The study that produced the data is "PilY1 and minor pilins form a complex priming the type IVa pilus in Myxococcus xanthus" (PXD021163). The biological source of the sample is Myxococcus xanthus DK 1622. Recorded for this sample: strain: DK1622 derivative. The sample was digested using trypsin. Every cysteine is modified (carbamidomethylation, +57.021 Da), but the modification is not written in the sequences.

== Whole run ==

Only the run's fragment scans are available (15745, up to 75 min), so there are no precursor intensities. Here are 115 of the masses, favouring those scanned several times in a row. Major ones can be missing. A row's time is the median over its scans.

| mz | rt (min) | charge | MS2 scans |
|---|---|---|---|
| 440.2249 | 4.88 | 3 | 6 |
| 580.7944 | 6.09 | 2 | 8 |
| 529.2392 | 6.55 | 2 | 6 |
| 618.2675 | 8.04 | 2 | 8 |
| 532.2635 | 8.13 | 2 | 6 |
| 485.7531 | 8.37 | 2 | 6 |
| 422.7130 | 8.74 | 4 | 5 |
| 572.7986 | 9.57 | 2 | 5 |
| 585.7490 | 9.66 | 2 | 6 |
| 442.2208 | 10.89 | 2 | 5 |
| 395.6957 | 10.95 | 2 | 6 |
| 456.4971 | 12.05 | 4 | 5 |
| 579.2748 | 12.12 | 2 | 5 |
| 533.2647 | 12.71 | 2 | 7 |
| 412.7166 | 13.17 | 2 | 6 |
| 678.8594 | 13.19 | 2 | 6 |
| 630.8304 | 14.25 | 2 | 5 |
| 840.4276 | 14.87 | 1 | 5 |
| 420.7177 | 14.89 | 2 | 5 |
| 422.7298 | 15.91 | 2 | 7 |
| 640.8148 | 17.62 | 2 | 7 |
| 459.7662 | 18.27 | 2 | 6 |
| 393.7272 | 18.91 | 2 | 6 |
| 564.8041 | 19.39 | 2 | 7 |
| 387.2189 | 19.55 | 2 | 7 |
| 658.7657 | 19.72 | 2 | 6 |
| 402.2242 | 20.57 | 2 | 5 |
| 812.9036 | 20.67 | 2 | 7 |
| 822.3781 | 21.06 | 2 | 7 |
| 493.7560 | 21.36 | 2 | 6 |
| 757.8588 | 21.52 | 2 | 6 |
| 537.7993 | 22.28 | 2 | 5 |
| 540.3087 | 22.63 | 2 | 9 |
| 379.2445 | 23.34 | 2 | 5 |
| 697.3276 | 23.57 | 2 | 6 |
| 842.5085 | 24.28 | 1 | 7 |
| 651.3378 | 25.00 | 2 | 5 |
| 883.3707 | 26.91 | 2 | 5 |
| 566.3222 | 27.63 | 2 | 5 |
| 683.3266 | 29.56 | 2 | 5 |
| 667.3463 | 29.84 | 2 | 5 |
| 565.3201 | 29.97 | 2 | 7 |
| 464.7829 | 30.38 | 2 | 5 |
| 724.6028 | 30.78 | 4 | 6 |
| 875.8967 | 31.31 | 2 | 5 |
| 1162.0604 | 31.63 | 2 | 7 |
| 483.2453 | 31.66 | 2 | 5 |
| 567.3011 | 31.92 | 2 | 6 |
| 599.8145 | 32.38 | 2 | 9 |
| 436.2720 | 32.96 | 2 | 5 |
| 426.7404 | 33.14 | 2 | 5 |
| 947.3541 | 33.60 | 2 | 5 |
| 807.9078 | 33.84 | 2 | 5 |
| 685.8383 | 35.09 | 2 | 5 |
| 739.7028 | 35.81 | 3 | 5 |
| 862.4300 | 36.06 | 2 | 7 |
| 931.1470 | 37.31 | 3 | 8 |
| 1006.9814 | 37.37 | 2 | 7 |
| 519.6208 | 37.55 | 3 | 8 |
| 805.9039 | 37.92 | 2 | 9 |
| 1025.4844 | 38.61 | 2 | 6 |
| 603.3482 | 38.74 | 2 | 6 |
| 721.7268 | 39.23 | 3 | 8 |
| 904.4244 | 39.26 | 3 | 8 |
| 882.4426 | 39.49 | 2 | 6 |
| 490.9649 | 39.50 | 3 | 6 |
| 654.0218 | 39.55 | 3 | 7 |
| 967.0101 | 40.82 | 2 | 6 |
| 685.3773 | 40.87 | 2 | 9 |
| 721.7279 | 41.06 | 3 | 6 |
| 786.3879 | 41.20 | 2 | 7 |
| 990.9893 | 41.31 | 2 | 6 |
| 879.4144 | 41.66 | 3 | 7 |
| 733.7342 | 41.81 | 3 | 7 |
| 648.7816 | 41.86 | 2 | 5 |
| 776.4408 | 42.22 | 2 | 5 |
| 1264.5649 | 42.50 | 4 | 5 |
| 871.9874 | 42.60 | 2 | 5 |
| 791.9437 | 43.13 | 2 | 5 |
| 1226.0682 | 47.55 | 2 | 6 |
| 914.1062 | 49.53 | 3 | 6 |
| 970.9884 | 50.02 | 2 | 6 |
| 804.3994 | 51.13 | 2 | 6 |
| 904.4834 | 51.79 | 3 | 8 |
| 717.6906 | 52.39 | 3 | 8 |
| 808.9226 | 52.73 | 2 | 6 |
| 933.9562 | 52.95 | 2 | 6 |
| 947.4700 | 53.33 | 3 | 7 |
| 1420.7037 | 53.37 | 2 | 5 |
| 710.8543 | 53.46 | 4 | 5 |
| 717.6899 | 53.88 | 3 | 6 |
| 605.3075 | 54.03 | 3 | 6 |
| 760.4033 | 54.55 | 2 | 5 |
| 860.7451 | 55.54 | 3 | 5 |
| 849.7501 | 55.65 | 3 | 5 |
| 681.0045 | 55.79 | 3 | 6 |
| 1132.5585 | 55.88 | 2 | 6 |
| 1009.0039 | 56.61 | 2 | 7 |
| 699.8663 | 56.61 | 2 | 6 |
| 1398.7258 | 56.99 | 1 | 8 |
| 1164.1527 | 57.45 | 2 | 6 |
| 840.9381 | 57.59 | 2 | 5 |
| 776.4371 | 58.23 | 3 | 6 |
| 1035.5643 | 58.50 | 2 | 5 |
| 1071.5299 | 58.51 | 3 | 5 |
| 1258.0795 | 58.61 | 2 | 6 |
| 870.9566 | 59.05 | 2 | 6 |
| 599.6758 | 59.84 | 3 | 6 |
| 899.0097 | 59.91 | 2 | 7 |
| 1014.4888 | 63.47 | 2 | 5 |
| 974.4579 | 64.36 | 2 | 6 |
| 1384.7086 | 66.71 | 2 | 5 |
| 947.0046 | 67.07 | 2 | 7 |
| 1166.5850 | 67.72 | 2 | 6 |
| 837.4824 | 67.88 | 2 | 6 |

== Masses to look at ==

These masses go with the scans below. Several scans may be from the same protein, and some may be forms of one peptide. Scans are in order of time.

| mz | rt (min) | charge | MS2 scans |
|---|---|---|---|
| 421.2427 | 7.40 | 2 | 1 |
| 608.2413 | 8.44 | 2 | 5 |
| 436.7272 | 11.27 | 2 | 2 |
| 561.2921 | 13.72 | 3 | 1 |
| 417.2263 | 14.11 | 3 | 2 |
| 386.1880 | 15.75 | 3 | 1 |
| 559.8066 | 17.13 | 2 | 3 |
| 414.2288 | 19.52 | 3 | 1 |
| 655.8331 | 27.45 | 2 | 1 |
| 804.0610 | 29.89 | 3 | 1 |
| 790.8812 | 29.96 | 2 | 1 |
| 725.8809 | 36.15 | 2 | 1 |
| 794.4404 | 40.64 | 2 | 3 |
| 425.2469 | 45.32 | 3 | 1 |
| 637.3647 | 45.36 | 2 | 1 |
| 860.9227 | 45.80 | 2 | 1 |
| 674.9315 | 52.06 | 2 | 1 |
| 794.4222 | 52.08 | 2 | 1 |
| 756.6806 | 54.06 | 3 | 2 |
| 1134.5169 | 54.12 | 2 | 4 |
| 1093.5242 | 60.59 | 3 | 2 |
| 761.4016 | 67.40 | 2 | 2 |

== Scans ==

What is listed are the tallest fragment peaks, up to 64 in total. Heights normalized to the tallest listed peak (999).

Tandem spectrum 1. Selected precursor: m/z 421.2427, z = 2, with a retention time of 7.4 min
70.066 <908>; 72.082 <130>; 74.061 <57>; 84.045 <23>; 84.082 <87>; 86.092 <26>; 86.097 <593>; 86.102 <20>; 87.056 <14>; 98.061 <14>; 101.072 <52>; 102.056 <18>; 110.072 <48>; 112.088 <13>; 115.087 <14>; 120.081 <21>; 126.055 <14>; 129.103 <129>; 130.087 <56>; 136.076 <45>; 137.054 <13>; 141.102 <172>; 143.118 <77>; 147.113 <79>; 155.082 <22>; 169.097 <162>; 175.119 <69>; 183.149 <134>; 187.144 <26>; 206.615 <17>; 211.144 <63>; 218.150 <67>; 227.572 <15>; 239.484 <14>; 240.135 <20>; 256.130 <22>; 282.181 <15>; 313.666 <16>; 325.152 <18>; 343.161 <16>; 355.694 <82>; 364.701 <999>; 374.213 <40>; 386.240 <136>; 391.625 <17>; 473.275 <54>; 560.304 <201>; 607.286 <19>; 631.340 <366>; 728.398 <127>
Peptide candidates:
  LPASSPAAK | 99%
From: DUF2911 domain-containing protein (MXAN_6196, Q1CZ46)
Peak annotations:
y1 +K	147.113
y2 +A	218.150
y4 +PA	386.240
y5 +S	473.275
y6 +S	560.304
y7 +A	631.340
y8 +P	728.398
y8^2	364.701
b2 +LP	211.144
b3 +A	282.181
y1-H2O	129.103
y1-NH3	130.087
y8-H2O^2	355.694
a2	183.149
int PA-CO	141.102
int PA	169.097
int PAA	240.135
int PAS	256.130
int PASS	343.161
imm(P)	70.066
imm(K-NH3)	84.082
imm(L/I)	86.097

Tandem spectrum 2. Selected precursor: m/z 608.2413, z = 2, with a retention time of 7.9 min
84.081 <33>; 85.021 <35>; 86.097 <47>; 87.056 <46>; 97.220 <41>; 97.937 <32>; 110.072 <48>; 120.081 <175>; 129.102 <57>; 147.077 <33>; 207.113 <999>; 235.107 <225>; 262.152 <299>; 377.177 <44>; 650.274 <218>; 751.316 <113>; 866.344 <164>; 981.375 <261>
Peptide candidates:
  SFDDTTGDDSR | 99%
From: Outer membrane protein beta-barrel domain-containing protein (MXAN_5809, Q1D077)
Peak annotations:
y2 +SR	262.152
y3 +D	377.177
y6 +TGD	650.274
y7 +T	751.316
y8 +D	866.344
y9 +D	981.375
b2 +SF	235.107
a2	207.113
imm(F)	120.081

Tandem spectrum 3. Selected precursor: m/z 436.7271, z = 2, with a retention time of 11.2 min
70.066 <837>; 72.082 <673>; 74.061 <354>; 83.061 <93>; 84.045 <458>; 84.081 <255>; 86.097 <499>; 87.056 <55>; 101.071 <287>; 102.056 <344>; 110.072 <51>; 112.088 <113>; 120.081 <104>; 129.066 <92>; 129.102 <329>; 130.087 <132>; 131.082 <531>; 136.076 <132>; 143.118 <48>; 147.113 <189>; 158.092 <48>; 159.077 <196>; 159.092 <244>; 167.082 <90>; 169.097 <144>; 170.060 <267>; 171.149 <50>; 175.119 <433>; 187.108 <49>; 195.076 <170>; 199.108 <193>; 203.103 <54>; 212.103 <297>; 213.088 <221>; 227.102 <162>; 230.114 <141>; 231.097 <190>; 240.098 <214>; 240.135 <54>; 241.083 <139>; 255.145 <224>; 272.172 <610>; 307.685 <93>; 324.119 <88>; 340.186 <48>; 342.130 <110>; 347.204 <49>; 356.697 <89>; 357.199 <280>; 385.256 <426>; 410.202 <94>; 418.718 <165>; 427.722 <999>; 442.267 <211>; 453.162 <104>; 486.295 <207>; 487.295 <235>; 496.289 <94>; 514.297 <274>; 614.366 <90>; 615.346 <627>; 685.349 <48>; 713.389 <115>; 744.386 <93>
Peptide candidates:
  QETELPR | 99%
From: Outer membrane protein beta-barrel domain-containing protein (MXAN_5300, Q1D1M2)
Peak annotations:
y1 +R	175.119
y2 +P	272.172
y3 +L	385.256
y4 +E	514.297
y5 +T	615.346
y6 +E	744.386
y1-NH3	158.092
y2-NH3	255.145
y4-H2O	496.289
b2-H2O	240.098
b2-NH3	241.083
b3-NH3	342.130
a1	101.071
a2	230.114
p-H2O^2	427.722
int ET-CO	203.103
int ET-H2O	213.088
int ET	231.097
int ELP	340.186
imm(P)	70.066
imm(T)	74.061
imm(E-H2O)	84.045
imm(L/I)	86.097
imm(E)	102.056
imm(R-NH3)	112.088

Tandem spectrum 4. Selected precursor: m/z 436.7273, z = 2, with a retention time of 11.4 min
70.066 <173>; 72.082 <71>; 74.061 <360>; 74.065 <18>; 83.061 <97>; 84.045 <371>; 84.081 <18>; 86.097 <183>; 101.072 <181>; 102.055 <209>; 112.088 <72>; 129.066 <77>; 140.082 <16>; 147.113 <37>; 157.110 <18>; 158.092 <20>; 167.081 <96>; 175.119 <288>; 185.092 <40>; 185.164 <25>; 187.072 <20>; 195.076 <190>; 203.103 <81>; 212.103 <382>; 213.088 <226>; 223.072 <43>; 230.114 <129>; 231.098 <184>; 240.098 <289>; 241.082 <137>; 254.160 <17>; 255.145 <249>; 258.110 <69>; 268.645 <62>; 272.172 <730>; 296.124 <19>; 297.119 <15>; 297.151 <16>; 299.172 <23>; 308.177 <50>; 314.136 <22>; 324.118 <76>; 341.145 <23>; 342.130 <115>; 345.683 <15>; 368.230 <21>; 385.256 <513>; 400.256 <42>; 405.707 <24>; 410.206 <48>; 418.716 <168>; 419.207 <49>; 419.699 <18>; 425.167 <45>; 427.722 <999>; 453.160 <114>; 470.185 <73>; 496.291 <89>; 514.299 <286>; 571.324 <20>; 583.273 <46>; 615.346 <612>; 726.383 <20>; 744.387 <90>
The same precursor as scan 3 and at about the same time. The peaks in common include scan 3's y1, y2, y3, y4, y5 and y6.
Peptide candidates:
  QETELPR | 99%
From: Outer membrane protein beta-barrel domain-containing protein (MXAN_5300, Q1D1M2)
Peak annotations:
y1 +R	175.119
y2 +P	272.172
y3 +L	385.256
y4 +E	514.299
y5 +T	615.346
y5^2	308.177
y6 +E	744.387
b2 +QE	258.110
y1-H2O	157.110
y1-NH3	158.092
y2-H2O	254.160
y2-NH3	255.145
y3-NH3	368.230
y4-H2O	496.291
y5-H2O^2	299.172
y6-H2O	726.383
b2-H2O	240.098
b2-NH3	241.082
b3-H2O	341.145
b3-NH3	342.130
b4-H2O	470.185
b5-H2O	583.273
a1	101.072
a2	230.114
p-H2O^2	427.722
int ET-CO	203.103
int ET-H2O	213.088
int ET	231.098
imm(P)	70.066
imm(T)	74.061
imm(E-H2O)	84.045
imm(L/I)	86.097
imm(E)	102.055
imm(R-NH3)	112.088

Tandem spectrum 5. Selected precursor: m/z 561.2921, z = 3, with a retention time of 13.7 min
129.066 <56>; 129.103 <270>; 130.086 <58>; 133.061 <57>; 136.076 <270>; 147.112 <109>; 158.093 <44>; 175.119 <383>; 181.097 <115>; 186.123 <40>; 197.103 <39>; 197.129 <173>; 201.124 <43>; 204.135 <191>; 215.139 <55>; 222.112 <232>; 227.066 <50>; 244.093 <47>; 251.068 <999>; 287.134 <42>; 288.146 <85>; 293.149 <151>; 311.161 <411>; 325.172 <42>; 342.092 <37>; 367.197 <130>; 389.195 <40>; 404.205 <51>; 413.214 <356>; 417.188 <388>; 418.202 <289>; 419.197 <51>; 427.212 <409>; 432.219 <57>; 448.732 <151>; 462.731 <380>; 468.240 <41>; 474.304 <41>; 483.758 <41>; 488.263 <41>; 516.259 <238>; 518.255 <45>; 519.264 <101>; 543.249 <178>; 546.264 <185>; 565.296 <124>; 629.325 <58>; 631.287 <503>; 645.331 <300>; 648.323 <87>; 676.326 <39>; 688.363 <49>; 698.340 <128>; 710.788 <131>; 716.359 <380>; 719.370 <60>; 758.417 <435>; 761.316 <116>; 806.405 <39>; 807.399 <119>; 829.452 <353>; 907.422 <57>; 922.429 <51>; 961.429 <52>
Peptide candidates:
  TREELSHALVENQR | 98%
From: Membrane protein (MXAN_5028, Q1D2E0)
Peak annotations:
y1 +R	175.119
y4 +ENQ	546.264
y5 +V	645.331
y6 +L	758.417
y7 +A	829.452
y8^2 +H	483.758
b5	629.325
b6 +S	716.359
b7^2 +H	427.212
b8^2 +A	462.731
y1-NH3	158.093
b6-H2O	698.340
b7-H2O^2	418.202
b8-NH3	907.422
a6	688.363

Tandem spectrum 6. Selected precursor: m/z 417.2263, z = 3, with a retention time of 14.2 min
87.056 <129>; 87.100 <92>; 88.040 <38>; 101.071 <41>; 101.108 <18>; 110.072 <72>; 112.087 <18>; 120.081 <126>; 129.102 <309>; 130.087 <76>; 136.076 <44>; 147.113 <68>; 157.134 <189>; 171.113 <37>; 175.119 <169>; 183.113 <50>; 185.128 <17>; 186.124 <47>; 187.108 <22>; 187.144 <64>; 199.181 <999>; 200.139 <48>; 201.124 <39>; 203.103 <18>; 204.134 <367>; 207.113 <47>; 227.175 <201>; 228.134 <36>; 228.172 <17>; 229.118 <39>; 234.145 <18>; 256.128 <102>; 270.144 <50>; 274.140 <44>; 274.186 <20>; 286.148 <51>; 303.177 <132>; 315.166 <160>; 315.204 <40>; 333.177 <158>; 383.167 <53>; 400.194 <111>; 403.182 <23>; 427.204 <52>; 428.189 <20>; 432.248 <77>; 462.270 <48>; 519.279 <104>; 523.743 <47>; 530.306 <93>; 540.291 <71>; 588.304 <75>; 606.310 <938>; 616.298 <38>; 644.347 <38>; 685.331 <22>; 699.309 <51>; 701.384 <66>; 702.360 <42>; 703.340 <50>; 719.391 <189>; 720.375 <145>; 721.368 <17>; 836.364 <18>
Peptide candidates:
  KVSFGSNINQR | 99%
From: Outer membrane protein beta-barrel domain-containing protein (MXAN_5809, Q1D077)
Peak annotations:
y1 +R	175.119
y2 +Q	303.177
y4 +IN	530.306
y5 +N	644.347
b2 +KV	228.172
b3 +S	315.204
b4 +F	462.270
b7 +GSN	720.375
y2-NH3	286.148
y3-NH3	400.194
b6-H2O	588.304
b7-H2O	702.360
b7-NH3	703.340
a1	101.108
imm(N)	87.056
imm(Q)	101.071
imm(R-NH3)	112.087
imm(F)	120.081
Probably co-isolated: LLSSVEGK (2+), giving y1 147.113, y2 204.134, b2 227.175, y3 333.177, y4 432.248, y5 519.279, y6 606.310, y7 719.391

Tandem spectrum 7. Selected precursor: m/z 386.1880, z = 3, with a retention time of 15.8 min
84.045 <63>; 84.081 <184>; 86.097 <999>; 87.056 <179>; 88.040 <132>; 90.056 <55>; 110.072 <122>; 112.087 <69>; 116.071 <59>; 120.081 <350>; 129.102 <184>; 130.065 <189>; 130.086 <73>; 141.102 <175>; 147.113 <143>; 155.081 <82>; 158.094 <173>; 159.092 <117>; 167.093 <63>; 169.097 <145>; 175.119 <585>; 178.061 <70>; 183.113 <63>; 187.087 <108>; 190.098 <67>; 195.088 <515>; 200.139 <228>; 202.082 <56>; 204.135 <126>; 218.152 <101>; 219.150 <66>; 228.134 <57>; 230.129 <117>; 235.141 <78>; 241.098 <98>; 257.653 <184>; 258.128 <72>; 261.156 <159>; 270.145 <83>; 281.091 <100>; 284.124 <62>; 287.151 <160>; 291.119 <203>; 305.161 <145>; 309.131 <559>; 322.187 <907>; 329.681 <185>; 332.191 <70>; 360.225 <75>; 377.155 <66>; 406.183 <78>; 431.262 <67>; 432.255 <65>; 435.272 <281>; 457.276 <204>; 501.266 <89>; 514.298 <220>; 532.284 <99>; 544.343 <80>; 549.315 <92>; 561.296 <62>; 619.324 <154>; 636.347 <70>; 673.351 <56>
Peptide candidates:
  GHNPDSNIFR | 99%
From: MYXO-CTERM domain-containing protein (MXAN_5453, Q1D177)
Peak annotations:
y1 +R	175.119
y2 +F	322.187
y3 +I	435.272
y4 +N	549.315
y5 +S	636.347
b2 +GH	195.088
b3 +N	309.131
b4 +P	406.183
y1-NH3	158.094
y2-NH3	305.161
y4-NH3	532.284
y5-NH3	619.324
b3-H2O	291.119
a2	167.093
int NI-CO	200.139
int SN	202.082
int NI	228.134
imm(L/I)	86.097
imm(N)	87.056
imm(D)	88.040
imm(H)	110.072
imm(R-NH3)	112.087
imm(F)	120.081

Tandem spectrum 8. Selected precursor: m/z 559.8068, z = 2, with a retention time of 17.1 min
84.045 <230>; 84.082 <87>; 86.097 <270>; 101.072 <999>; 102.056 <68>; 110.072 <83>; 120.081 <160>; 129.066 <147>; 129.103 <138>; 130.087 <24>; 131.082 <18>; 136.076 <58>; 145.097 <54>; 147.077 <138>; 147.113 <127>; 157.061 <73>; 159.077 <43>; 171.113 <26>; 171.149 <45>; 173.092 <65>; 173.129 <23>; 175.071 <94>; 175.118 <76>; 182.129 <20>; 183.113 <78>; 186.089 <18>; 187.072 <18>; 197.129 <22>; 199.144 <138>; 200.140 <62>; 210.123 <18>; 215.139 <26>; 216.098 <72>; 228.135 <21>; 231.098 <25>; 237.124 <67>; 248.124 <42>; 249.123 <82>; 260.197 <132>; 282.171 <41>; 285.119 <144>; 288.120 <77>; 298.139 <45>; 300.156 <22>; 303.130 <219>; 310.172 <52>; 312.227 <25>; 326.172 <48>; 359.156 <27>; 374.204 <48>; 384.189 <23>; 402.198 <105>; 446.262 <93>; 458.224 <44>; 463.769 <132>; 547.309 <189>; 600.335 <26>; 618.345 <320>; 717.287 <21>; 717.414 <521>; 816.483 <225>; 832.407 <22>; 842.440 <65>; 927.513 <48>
Peptide candidates:
  SSQVVATGELK | 99%
From: Outer membrane protein beta-barrel domain-containing protein (MXAN_5809, Q1D077)
Peak annotations:
y1 +K	147.113
y2 +L	260.197
y4 +GE	446.262
y5 +T	547.309
y6 +A	618.345
y7 +V	717.414
y8 +V	816.483
b2 +SS	175.071
b3 +Q	303.130
b4 +V	402.198
y1-H2O	129.103
y1-NH3	130.087
y6-H2O	600.335
y9-NH3	927.513
y9-H2O^2	463.769
b2-H2O	157.061
b3-H2O	285.119
b4-H2O	384.189
a2	147.077
a4	374.204
int TG-CO	131.082
int AT-CO	145.097
int TG	159.077
int VA	171.113
int VV-CO	171.149
int AT	173.092
int GE	187.072
int VV	199.144
int QV-CO	200.140
int SQ	216.098
int QV	228.135
int TGE	288.120
int GEL	300.156
int ATGE	359.156
imm(E-H2O)	84.045
imm(K-NH3)	84.082
imm(L/I)	86.097
imm(Q)	101.072
imm(E)	102.056

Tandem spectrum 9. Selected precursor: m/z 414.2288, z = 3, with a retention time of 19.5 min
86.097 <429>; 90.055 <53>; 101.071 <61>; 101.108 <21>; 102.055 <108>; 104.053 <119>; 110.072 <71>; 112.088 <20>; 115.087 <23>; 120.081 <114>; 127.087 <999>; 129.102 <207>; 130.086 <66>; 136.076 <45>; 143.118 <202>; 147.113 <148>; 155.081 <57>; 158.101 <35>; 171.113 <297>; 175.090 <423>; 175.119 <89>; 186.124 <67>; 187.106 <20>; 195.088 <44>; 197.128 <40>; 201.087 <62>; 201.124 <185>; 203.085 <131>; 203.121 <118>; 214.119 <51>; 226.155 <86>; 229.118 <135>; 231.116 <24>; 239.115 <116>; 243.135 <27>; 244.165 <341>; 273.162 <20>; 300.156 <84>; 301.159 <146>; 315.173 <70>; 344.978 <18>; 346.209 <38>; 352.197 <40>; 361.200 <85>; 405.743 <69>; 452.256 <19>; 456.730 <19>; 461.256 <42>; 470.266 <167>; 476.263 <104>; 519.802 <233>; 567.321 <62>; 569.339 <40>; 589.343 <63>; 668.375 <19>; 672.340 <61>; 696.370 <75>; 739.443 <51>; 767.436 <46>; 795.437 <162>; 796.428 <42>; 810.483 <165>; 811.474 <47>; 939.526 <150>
Peptide candidates:
  AMVEALRPEPK | 99%
From: UDP-glucose 4-epimerase (MXAN_1947, Q1DAY8)
Peak annotations:
y1 +K	147.113
y2 +P	244.165
y3^2 +E	187.106
y4 +P	470.266
y6 +LR	739.443
y7 +A	810.483
y7^2	405.743
y8 +E	939.526
y9^2 +V	519.802
b2 +AM	203.085
y1-H2O	129.102
y1-NH3	130.086
y2-H2O	226.155
y4-H2O	452.256
y8-H2O^2	461.256
a2	175.090
int VEA	300.156
imm(L/I)	86.097
imm(K)	101.108
imm(E)	102.055
imm(M)	104.053
imm(R-NH3)	112.088

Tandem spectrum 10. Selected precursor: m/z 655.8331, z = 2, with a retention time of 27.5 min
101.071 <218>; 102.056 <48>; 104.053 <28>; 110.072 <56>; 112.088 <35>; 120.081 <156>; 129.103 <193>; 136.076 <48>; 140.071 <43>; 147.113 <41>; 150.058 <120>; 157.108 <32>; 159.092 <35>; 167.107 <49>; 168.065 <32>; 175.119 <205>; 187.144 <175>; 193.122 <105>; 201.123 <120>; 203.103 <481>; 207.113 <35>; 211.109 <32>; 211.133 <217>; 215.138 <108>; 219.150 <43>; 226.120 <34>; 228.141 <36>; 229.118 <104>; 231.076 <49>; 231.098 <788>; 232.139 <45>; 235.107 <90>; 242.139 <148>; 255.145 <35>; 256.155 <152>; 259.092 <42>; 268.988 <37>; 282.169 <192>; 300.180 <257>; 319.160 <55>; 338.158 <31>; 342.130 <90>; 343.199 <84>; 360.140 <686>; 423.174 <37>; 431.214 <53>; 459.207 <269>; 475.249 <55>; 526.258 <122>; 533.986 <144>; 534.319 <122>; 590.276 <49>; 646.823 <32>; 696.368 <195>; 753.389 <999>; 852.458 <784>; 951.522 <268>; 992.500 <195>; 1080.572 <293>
Peptide candidates:
  TEEVVGGLSYTR | 99%
From: Bacterial surface antigen (D15) domain-containing protein (MXAN_6040, Q1CZJ8)
Peak annotations:
y1 +R	175.119
y4 +SYT	526.258
y6 +GL	696.368
y7 +G	753.389
y8 +V	852.458
y9 +V	951.522
y10 +E	1080.572
b2 +TE	231.098
b3 +E	360.140
b4 +V	459.207
y1-H2O	157.108
b3-H2O	342.130
a2	203.103
a4	431.214
p-H2O^2	646.823
int LS	201.123
int EV-H2O	211.109
int EV	229.118
int EE	259.092
imm(E)	102.056
imm(R-NH3)	112.088
imm(Y)	136.076

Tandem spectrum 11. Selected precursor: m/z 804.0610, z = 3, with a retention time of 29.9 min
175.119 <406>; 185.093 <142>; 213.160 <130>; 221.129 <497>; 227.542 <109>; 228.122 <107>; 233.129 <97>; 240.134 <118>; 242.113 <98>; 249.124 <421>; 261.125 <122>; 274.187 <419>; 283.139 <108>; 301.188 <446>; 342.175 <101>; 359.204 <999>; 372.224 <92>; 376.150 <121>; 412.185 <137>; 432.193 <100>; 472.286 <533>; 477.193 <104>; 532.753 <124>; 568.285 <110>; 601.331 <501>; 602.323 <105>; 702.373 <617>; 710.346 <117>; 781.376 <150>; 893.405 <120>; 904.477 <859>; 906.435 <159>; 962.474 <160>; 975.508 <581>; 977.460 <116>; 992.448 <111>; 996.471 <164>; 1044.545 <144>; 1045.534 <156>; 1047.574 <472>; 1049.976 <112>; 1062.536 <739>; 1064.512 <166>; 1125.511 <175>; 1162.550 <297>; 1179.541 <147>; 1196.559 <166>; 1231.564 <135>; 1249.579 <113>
Peptide candidates:
  GGAPYDTSKDVASVSATTTEIPSR | 99%
From: DUF2911 domain-containing protein (MXAN_6196, Q1CZ46)
Peak annotations:
y1 +R	175.119
y3 +PS	359.204
y4 +I	472.286
y5 +E	601.331
y6 +T	702.373
y8 +TT	904.477
y9 +A	975.508
y10 +S	1062.536
y20^2	1064.512
b4	283.139
b10	992.448
b12 +VA	1162.550
b13 +S	1249.579
y3-NH3	342.175
y10-H2O	1044.545
y10-NH3	1045.534
b13-H2O	1231.564
int PS	185.093
int PY-CO	233.129
int PY	261.125
int PYD	376.150

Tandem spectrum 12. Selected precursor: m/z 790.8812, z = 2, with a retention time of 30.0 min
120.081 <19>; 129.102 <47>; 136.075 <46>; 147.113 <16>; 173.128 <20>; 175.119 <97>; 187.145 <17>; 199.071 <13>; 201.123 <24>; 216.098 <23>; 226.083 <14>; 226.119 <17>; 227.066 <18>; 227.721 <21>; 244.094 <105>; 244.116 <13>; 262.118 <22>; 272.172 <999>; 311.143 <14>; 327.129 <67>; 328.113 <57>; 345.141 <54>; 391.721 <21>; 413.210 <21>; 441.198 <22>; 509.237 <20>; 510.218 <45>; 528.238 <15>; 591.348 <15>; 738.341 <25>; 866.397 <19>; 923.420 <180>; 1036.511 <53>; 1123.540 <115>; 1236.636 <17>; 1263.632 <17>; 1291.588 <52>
Peptide candidates:
  QDTLSLGQSYTDPR | 99%
From: Bacterial surface antigen (D15) domain-containing protein (MXAN_6040, Q1CZJ8)
Peak annotations:
y1 +R	175.119
y2 +P	272.172
y6	738.341
y7 +Q	866.397
y8 +G	923.420
y9 +L	1036.511
y10 +S	1123.540
y11 +L	1236.636
b2 +QD	244.094
b3 +T	345.141
b2-H2O	226.083
b2-NH3	227.066
b3-H2O	327.129
b3-NH3	328.113
b4-NH3	441.198
b5-NH3	528.238
b12-H2O	1291.588
a2	216.098
int LS-CO	173.128
int LS	201.123
imm(Y)	136.075

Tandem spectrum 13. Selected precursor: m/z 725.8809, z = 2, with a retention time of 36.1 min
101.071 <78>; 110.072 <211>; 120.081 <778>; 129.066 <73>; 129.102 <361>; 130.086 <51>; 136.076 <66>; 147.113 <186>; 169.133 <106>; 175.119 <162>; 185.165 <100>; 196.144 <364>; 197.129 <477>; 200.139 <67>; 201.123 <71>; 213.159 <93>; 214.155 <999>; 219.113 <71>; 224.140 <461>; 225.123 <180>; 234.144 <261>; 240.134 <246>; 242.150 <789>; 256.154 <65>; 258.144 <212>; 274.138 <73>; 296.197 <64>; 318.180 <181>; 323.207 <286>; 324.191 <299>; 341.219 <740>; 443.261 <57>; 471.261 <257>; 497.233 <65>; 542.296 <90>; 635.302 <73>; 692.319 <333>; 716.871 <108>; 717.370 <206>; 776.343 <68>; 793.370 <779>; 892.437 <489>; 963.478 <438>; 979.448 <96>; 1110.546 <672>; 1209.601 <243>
Peptide candidates:
  QLVFAVTGTNDASK | 99%
From: MYXO-CTERM domain-containing protein (MXAN_5453, Q1D177)
Peak annotations:
y1 +K	147.113
y2 +S	234.144
y6	635.302
y7 +G	692.319
y8 +T	793.370
y9 +V	892.437
y10 +A	963.478
y11 +F	1110.546
y12 +V	1209.601
b2 +QL	242.150
b3 +V	341.219
y1-H2O	129.102
y1-NH3	130.086
y8-NH3	776.343
b2-H2O	224.140
b2-NH3	225.123
b3-H2O	323.207
b3-NH3	324.191
b4-NH3	471.261
b5-NH3	542.296
a1	101.071
a2	214.155
p-H2O^2	716.871
p-NH3^2	717.370
int LV-CO	185.165
int VT	201.123
int LV	213.159
int FA	219.113
int VTG-H2O	240.134
int VTG	258.144
int VFA	318.180
imm(F)	120.081

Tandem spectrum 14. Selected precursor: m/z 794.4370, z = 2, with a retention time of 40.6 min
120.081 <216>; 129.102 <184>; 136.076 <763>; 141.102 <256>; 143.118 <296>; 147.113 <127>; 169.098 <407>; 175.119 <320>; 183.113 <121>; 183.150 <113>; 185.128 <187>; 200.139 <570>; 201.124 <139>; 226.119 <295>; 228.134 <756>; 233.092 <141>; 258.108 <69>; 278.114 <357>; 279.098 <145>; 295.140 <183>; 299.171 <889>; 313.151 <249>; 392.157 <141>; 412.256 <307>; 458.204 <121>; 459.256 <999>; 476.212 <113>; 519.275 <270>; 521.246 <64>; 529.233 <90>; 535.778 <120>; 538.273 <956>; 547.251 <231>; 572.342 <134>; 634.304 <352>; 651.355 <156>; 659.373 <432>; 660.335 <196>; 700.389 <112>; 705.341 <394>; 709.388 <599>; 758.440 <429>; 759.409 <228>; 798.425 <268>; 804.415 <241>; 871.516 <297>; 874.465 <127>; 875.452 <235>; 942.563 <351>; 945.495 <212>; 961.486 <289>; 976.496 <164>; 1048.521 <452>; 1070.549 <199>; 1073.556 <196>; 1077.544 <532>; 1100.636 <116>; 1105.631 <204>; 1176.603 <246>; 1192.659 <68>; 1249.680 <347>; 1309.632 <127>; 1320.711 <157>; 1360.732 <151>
Peptide candidates:
  AVPAGSYAIVSLPSQK | 99%
From: DUF2911 domain-containing protein (MXAN_6196, Q1CZ46)
Peak annotations:
y1 +K	147.113
y4 +PSQ	459.256
y5 +L	572.342
y6 +S	659.373
y7 +V	758.440
y9 +AI	942.563
y10 +Y	1105.631
y11 +S	1192.659
y12 +G	1249.680
y13 +A	1320.711
y14^2 +P	709.388
y1-H2O	129.102
y14-H2O^2	700.389
a2	143.118
int PAG	226.119
int PSQ-H2O	295.140
int PSQ	313.151
int PAGSY	476.212
int PAGSYA	547.251
imm(Y)	136.076
Probably co-isolated: YNNFSYFIPHER (2+), giving y1 175.119, b2 278.114, b3 392.157, y4 538.273, y5 651.355, y6 798.425, y7 961.486, y8 1048.521, y10 1309.632

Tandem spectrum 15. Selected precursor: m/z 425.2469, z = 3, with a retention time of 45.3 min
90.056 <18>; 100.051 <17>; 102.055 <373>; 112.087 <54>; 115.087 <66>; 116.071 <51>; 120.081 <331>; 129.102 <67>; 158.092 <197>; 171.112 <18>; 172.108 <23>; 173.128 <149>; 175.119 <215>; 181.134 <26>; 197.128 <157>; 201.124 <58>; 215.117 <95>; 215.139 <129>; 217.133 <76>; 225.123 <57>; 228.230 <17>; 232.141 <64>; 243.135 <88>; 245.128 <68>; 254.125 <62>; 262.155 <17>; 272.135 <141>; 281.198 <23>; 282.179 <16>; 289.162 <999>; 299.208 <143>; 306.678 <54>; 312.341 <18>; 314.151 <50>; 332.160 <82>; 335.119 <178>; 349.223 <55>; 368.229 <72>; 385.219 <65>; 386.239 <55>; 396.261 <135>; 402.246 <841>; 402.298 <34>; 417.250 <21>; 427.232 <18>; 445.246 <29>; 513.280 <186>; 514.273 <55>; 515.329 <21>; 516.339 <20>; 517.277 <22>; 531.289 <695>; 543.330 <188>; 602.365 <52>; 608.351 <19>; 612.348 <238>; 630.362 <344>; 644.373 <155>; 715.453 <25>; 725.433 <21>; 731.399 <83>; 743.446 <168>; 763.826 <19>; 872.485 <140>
Peptide candidates:
  KGLPFSLELGGR | 99%
From: Outer membrane protein beta-barrel domain-containing protein (MXAN_5809, Q1D077)
Peak annotations:
y1 +R	175.119
y2 +G	232.141
y3 +G	289.162
y4 +L	402.246
y5 +E	531.289
y6 +L	644.373
y7 +S	731.399
b3 +KGL	299.208
b4 +P	396.261
b5 +F	543.330
b6 +S	630.362
b7 +L	743.446
b8 +E	872.485
y1-NH3	158.092
y2-NH3	215.117
y3-NH3	272.135
y4-NH3	385.219
y5-H2O	513.280
b3-H2O	281.198
b3-NH3	282.179
b6-H2O	612.348
b6-H2O^2	306.678
b7-H2O	725.433
a6	602.365
a7	715.453
int GL	171.112
int SL-CO	173.128
int SL	201.124
int LE-CO	215.139
int PF-CO	217.133
int LE-H2O	225.123
int LE	243.135
int PF	245.128
int PFS-H2O	314.151
int PFS	332.160
int LPFS	445.246
imm(E)	102.055
imm(R-NH3)	112.087
imm(F)	120.081

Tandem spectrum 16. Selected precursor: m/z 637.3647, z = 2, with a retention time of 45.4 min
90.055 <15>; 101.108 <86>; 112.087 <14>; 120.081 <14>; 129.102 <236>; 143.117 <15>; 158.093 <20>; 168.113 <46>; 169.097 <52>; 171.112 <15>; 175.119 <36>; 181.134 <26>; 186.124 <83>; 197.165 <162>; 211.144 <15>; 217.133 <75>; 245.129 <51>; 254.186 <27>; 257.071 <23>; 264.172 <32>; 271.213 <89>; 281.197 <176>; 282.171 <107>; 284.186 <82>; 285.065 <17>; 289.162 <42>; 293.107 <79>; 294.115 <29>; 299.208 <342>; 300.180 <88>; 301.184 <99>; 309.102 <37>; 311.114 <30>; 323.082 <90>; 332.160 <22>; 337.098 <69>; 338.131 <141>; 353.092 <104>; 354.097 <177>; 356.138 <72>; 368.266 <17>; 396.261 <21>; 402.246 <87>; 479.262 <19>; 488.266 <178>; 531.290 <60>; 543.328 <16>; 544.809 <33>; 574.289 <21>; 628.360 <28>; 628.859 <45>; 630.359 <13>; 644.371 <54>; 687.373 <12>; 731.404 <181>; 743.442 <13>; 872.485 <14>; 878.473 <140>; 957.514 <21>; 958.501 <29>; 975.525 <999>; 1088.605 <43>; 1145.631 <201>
The same neutral mass as scan 15, at another charge and at about the same time. The peaks in common include scan 15's b7, b8, y1, y3, y4, y5, y6 and y7.
Peptide candidates:
  KGLPFSLELGGR | 99%
From: Outer membrane protein beta-barrel domain-containing protein (MXAN_5809, Q1D077)
Peak annotations:
y1 +R	175.119
y3 +GG	289.162
y4 +L	402.246
y5 +E	531.290
y6 +L	644.371
y7 +S	731.404
y8 +F	878.473
y9 +P	975.525
y9^2	488.266
y10 +L	1088.605
y10^2	544.809
y11 +G	1145.631
b2 +KG	186.124
b3 +L	299.208
b4 +P	396.261
b5 +F	543.328
b6 +S	630.359
b7 +L	743.442
b8 +E	872.485
y1-NH3	158.093
y9-H2O	957.514
y9-NH3	958.501
y9-H2O^2	479.262
b2-H2O	168.113
b2-NH3	169.097
b3-H2O	281.197
a1	101.108
a3	271.213
a4	368.266
p-H2O^2	628.360
p-NH3^2	628.859
int GL-CO	143.117
int GL	171.112
int LP	211.144
int PF-CO	217.133
int PF	245.129
int PFS	332.160
int PFSLE	574.289
int PFSLEL	687.373
imm(R-NH3)	112.087
imm(F)	120.081

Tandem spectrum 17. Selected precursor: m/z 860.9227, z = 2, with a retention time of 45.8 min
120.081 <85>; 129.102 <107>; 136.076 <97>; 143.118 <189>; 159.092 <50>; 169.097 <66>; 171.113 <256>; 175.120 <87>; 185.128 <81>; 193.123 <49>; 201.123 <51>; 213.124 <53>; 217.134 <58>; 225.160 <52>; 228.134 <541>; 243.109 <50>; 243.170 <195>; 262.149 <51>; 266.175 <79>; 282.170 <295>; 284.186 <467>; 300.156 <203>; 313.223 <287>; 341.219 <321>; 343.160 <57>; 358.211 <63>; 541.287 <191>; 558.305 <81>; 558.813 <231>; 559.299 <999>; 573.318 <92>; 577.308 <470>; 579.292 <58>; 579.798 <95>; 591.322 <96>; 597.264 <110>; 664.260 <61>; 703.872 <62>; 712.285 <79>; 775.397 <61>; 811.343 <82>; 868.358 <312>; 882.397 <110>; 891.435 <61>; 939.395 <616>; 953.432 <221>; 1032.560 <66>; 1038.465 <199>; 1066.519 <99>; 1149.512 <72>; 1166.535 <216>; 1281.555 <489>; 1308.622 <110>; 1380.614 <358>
Peptide candidates:
  AVGLVDQVAGFEEACR | 99%
From: Signal peptide peptidase SppA (sppA, Q1D5T3)
Peak annotations:
y1 +R	175.120
y5	664.260
y6 +F	811.343
y7 +G	868.358
y8 +A	939.395
y9 +V	1038.465
y10 +Q	1166.535
y11 +D	1281.555
y12 +V	1380.614
b2 +AV	171.113
b3 +G	228.134
b4 +L	341.219
y10-NH3	1149.512
a2	143.118
a4	313.223
int VDQ	343.160
imm(F)	120.081

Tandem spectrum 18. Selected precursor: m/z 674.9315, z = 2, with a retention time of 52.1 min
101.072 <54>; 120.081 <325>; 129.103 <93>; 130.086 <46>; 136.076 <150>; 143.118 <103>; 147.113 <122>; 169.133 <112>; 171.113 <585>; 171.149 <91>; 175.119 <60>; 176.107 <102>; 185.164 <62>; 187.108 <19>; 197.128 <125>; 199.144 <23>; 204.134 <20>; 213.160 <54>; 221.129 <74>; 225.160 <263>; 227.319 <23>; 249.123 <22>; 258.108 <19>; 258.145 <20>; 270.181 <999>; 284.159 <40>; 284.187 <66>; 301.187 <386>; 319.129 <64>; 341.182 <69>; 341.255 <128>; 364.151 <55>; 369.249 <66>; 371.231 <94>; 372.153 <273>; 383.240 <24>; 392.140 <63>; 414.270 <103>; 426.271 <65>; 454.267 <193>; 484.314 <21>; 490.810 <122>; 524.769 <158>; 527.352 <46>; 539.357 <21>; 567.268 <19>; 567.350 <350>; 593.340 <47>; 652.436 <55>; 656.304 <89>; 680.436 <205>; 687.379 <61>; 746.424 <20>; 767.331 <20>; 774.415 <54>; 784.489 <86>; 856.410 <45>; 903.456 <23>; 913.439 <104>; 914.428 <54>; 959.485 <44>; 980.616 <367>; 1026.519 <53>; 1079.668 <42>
Peptide candidates:
  VAVVPVSGIIIPGK | 99%
From: Signal peptide peptidase SppA (sppA, Q1D5T3)
Peak annotations:
y1 +K	147.113
y2 +G	204.134
y3 +P	301.187
y4 +I	414.270
y5 +I	527.352
y8 +SGI	784.489
y10 +PV	980.616
y10^2	490.810
b2 +VA	171.113
b3 +V	270.181
b4 +V	369.249
y1-H2O	129.103
y1-NH3	130.086
y2-NH3	187.108
y3-NH3	284.159
y7-NH3	680.436
a2	143.118
a4	341.255
int VP-CO	169.133
int VV-CO	171.149
int VP	197.128
int VV	199.144
int SGI	258.145
int PVSG	341.182
int SGII	371.231
int PVSGI	454.267
int PVSGII	567.350
Probably co-isolated: FTDVISGYLLGGAETDHVK (3+), giving b2 249.123, b3 364.151, y3 383.240, y8 856.410, y9 913.439, y10 1026.519

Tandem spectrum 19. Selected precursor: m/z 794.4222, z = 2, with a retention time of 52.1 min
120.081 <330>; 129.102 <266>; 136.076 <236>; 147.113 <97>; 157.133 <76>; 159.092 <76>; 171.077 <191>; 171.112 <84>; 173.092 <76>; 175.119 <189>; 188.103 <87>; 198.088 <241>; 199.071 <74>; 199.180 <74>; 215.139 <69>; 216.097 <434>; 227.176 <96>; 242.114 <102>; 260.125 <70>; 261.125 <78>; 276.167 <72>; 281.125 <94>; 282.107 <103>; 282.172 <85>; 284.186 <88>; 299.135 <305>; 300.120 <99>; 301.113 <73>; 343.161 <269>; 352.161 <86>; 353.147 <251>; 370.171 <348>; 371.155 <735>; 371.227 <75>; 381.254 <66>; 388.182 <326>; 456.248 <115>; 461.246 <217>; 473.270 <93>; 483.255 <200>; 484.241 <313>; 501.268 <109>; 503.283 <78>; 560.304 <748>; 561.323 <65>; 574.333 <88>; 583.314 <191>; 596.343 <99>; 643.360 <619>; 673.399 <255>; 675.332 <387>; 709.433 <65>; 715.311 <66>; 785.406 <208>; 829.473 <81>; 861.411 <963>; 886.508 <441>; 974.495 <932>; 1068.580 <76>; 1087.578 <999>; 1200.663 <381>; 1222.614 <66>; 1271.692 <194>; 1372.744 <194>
Peptide candidates:
  QSTAILLWDGNELK | 99%
From: MYXO-CTERM domain-containing protein (MXAN_5453, Q1D177)
Peak annotations:
y1 +K	147.113
y4 +NEL	503.283
y5 +G	560.304
y6 +D	675.332
y7 +W	861.411
y8 +L	974.495
y9 +L	1087.578
y10 +I	1200.663
y11 +A	1271.692
y12 +T	1372.744
b2 +QS	216.097
b4 +TA	388.182
b5 +I	501.268
y1-H2O	129.102
y3-H2O	371.227
b2-H2O	198.088
b2-NH3	199.071
b3-H2O	299.135
b3-NH3	300.120
b4-H2O	370.171
b4-NH3	371.155
b5-H2O	483.255
b5-NH3	484.241
b6-H2O	596.343
a2	188.103
a5	473.270
int TA	173.092
int IL-CO	199.180
int IL	227.176
int STA-H2O	242.114
int STA	260.125
int GNE	301.113
imm(W)	159.092

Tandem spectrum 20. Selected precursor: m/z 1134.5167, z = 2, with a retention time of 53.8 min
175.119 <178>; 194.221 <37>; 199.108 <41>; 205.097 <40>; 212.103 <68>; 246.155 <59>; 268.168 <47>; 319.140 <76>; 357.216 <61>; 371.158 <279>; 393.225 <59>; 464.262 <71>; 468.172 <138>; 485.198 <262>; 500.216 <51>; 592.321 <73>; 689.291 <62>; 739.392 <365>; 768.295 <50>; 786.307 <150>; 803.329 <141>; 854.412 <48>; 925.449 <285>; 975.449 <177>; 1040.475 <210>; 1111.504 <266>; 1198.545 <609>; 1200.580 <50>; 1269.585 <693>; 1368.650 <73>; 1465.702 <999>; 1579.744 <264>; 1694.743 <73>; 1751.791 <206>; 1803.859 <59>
Peptide candidates:
  FGNPTGDNPVASADADFQAFAR | 99%
From: Outer membrane protein beta-barrel domain-containing protein (MXAN_5809, Q1D077)
Peak annotations:
y1 +R	175.119
y2 +A	246.155
y3 +F	393.225
y4 +A	464.262
y5 +Q	592.321
y6 +F	739.392
y7 +D	854.412
y8 +A	925.449
y9 +D	1040.475
y10 +A	1111.504
y11 +S	1198.545
y12 +A	1269.585
y13 +V	1368.650
y14 +P	1465.702
y15 +N	1579.744
y17 +GD	1751.791
y19^2 +PT	975.449
b2 +FG	205.097
b3 +N	319.140
b7	689.291
b8 +N	803.329
b5-NH3	500.216
b8-NH3	786.307
int PT	199.108
int NP	212.103
int PTGDN	485.198

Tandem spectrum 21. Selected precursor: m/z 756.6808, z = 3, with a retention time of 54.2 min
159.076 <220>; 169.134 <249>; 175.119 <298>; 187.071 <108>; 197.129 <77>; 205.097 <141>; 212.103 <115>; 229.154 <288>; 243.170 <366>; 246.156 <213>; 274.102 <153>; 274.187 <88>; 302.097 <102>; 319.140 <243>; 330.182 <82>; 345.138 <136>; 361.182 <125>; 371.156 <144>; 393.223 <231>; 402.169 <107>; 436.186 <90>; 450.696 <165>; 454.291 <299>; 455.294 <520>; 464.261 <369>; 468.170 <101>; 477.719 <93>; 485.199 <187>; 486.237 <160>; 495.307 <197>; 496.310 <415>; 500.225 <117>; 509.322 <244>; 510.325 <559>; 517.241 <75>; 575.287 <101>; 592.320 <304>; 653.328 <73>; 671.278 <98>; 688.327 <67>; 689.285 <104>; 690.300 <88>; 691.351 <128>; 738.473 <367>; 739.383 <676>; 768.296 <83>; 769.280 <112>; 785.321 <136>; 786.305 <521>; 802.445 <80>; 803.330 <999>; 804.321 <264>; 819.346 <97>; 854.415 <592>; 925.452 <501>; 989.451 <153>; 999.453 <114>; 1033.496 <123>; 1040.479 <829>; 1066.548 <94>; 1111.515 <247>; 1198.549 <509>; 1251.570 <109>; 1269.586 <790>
The same neutral mass as scan 20, in a different charge state and at about the same time. Recurring here: that scan's y5, y6, y7, y8, y9, y10, y11 and y12.
Peptide candidates:
  FGNPTGDNPVASADADFQAFAR | 99%
From: Outer membrane protein beta-barrel domain-containing protein (MXAN_5809, Q1D077)
Peak annotations:
y1 +R	175.119
y2 +A	246.156
y3 +F	393.223
y4 +A	464.261
y5 +Q	592.320
y6 +F	739.383
y7 +D	854.415
y8 +A	925.452
y9 +D	1040.479
y10 +A	1111.515
y11 +S	1198.549
y12 +A	1269.586
b2 +FG	205.097
b3 +N	319.140
b5 +PT	517.241
b7 +GD	689.285
b8 +N	803.330
b10 +PV	999.453
y12-H2O	1251.570
b7-H2O	671.278
b8-H2O	785.321
b8-NH3	786.305
int TG	159.076
int PV-CO	169.134
int AD	187.071
int PV	197.129
int NP	212.103
int TGD	274.102
int DAD	302.097
int ASAD	345.138
int PTGD	371.156
int PTGDN	485.199

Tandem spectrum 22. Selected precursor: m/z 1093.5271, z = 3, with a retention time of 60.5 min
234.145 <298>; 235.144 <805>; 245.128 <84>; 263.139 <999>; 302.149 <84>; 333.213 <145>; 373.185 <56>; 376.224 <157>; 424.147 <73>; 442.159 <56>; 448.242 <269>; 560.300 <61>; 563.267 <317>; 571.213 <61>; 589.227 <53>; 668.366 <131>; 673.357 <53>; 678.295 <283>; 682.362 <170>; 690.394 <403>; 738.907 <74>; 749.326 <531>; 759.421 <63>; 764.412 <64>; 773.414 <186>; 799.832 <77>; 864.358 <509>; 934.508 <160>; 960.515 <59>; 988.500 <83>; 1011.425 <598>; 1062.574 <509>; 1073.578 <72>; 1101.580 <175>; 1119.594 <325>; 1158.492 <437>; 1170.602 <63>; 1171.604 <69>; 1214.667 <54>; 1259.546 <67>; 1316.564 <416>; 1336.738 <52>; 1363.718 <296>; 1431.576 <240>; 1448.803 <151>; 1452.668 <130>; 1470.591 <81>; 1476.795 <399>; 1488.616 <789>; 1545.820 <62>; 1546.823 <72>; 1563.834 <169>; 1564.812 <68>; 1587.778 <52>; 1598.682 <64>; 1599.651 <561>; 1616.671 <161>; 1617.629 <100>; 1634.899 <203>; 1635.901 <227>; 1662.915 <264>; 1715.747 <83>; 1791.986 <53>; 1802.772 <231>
Peptide candidates:
  VYLTGRPFQGPFLSVQGDGTFFDADDDVSK | 99%
From: Outer membrane protein beta-barrel domain-containing protein (MXAN_5300, Q1D1M2)
Peak annotations:
y2 +SK	234.145
y3 +V	333.213
y4 +D	448.242
y5 +D	563.267
y6 +D	678.295
y7 +A	749.326
y8 +D	864.358
y9 +F	1011.425
y10 +F	1158.492
y11 +T	1259.546
y12 +G	1316.564
y13 +D	1431.576
y14 +G	1488.616
y15 +Q	1616.671
y16 +V	1715.747
y17 +S	1802.772
b2 +VY	263.139
b3 +L	376.224
b6 +TGR	690.394
b8 +PF	934.508
b9 +Q	1062.574
b10 +G	1119.594
b10^2	560.300
b12 +PF	1363.718
b12^2	682.362
b13 +L	1476.795
b13^2	738.907
b14 +S	1563.834
b15 +V	1662.915
y14-H2O	1470.591
y15-NH3	1599.651
y15-H2O^2	799.832
b2-H2O	245.128
b10-H2O	1101.580
b14-H2O	1545.820
b14-NH3	1546.823
b14-H2O^2	773.414
a2	235.144
a13	1448.803
a15	1634.899
int GPF	302.149
int PFQ	373.185
a15 13C	1635.901

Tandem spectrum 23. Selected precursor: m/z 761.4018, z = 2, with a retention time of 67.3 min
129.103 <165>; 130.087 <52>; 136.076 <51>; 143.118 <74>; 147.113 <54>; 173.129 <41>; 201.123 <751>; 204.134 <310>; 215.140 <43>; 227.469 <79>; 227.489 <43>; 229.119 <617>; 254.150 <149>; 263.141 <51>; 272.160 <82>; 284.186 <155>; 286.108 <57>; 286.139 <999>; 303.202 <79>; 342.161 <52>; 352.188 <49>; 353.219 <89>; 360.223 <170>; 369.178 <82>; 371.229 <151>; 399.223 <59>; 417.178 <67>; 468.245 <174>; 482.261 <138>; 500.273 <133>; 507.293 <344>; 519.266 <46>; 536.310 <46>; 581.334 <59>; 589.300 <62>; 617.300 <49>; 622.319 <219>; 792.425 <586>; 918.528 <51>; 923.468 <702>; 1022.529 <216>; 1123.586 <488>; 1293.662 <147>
Peptide candidates:
  DLGLTVMGLDFGVGK | 99%
From: Outer membrane protein beta-barrel domain-containing protein (MXAN_5809, Q1D077)
Peak annotations:
y1 +K	147.113
y2 +G	204.134
y3 +V	303.202
y4 +G	360.223
y5 +F	507.293
y6 +D	622.319
y8 +GL	792.425
y9 +M	923.468
y10 +V	1022.529
y11 +T	1123.586
b2 +DL	229.119
b3 +G	286.139
b4 +L	399.223
b5 +T	500.273
y1-H2O	129.103
y1-NH3	130.087
b5-H2O	482.261
b6-H2O	581.334
a2	201.123
a4	371.229
int LT	215.140
int GLT-H2O	254.150
int GLT	272.160
int MGLD	417.178

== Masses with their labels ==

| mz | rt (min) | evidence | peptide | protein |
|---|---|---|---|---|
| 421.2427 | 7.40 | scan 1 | LPASSPAAK | DUF2911 domain-containing protein (Q1CZ46) |
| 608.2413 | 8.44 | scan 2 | SFDDTTGDDSR | Outer membrane protein beta-barrel domain-containing protein (Q1D077) |
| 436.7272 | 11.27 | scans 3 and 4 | QETELPR | Outer membrane protein beta-barrel domain-containing protein (Q1D1M2) |
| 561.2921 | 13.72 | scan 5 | TREELSHALVENQR | Membrane protein (Q1D2E0) |
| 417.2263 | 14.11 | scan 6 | KVSFGSNINQR | Outer membrane protein beta-barrel domain-containing protein (Q1D077) |
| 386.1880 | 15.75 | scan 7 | GHNPDSNIFR | MYXO-CTERM domain-containing protein (Q1D177) |
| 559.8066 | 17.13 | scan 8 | SSQVVATGELK | Outer membrane protein beta-barrel domain-containing protein (Q1D077) |
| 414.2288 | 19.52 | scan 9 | AMVEALRPEPK | UDP-glucose 4-epimerase (Q1DAY8) |
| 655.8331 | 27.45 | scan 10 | TEEVVGGLSYTR | Bacterial surface antigen (D15) domain-containing protein (Q1CZJ8) |
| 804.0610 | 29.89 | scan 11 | GGAPYDTSKDVASVSATTTEIPSR | DUF2911 domain-containing protein (Q1CZ46) |
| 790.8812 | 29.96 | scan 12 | QDTLSLGQSYTDPR | Bacterial surface antigen (D15) domain-containing protein (Q1CZJ8) |
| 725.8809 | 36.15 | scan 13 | QLVFAVTGTNDASK | MYXO-CTERM domain-containing protein (Q1D177) |
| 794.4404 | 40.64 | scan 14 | AVPAGSYAIVSLPSQK | DUF2911 domain-containing protein (Q1CZ46) |
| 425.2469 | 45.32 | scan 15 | KGLPFSLELGGR | Outer membrane protein beta-barrel domain-containing protein (Q1D077) |
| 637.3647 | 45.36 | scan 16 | KGLPFSLELGGR | Outer membrane protein beta-barrel domain-containing protein (Q1D077) |
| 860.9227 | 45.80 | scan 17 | AVGLVDQVAGFEEACR | sppA |
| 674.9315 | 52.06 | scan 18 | VAVVPVSGIIIPGK | sppA |
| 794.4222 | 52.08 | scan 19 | QSTAILLWDGNELK | MYXO-CTERM domain-containing protein (Q1D177) |
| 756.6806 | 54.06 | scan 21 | FGNPTGDNPVASADADFQAFAR | Outer membrane protein beta-barrel domain-containing protein (Q1D077) |
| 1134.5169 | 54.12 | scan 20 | FGNPTGDNPVASADADFQAFAR | Outer membrane protein beta-barrel domain-containing protein (Q1D077) |
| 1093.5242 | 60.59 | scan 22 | VYLTGRPFQGPFLSVQGDGTFFDADDDVSK | Outer membrane protein beta-barrel domain-containing protein (Q1D1M2) |
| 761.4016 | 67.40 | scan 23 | DLGLTVMGLDFGVGK | Outer membrane protein beta-barrel domain-containing protein (Q1D077) |

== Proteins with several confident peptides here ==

- Scans 1, 11 and 14: 3 peptides of DUF2911 domain-containing protein (MXAN_6196, Q1CZ46). These scans cover residues 30-38, 95-110 and 125-148 of its 285 residues.
- Scans 2, 6, 8, 15, 16, 20, 21 and 23: 6 peptides of Outer membrane protein beta-barrel domain-containing protein (MXAN_5809, Q1D077). These scans cover residues 34-55, 113-124, 131-141, 168-182, 217-227 and 238-248 of its 301 residues.
- Scans 3, 4 and 22: 2 peptides of Outer membrane protein beta-barrel domain-containing protein (MXAN_5300, Q1D1M2). These scans cover residues 126-155 and 189-195 of its 232 residues.
- Scans 7, 13 and 19: 3 peptides of MYXO-CTERM domain-containing protein (MXAN_5453, Q1D177). These scans cover residues 177-190, 317-326 and 353-366 of its 605 residues.
- Scans 10 and 12: 2 peptides of Bacterial surface antigen (D15) domain-containing protein (MXAN_6040, Q1CZJ8). These scans cover residues 209-222 and 303-314 of its 605 residues.
- Scans 17 and 18: 2 peptides of Signal peptide peptidase SppA (sppA, Q1D5T3). These scans cover residues 314-327 and 506-521 of its 605 residues.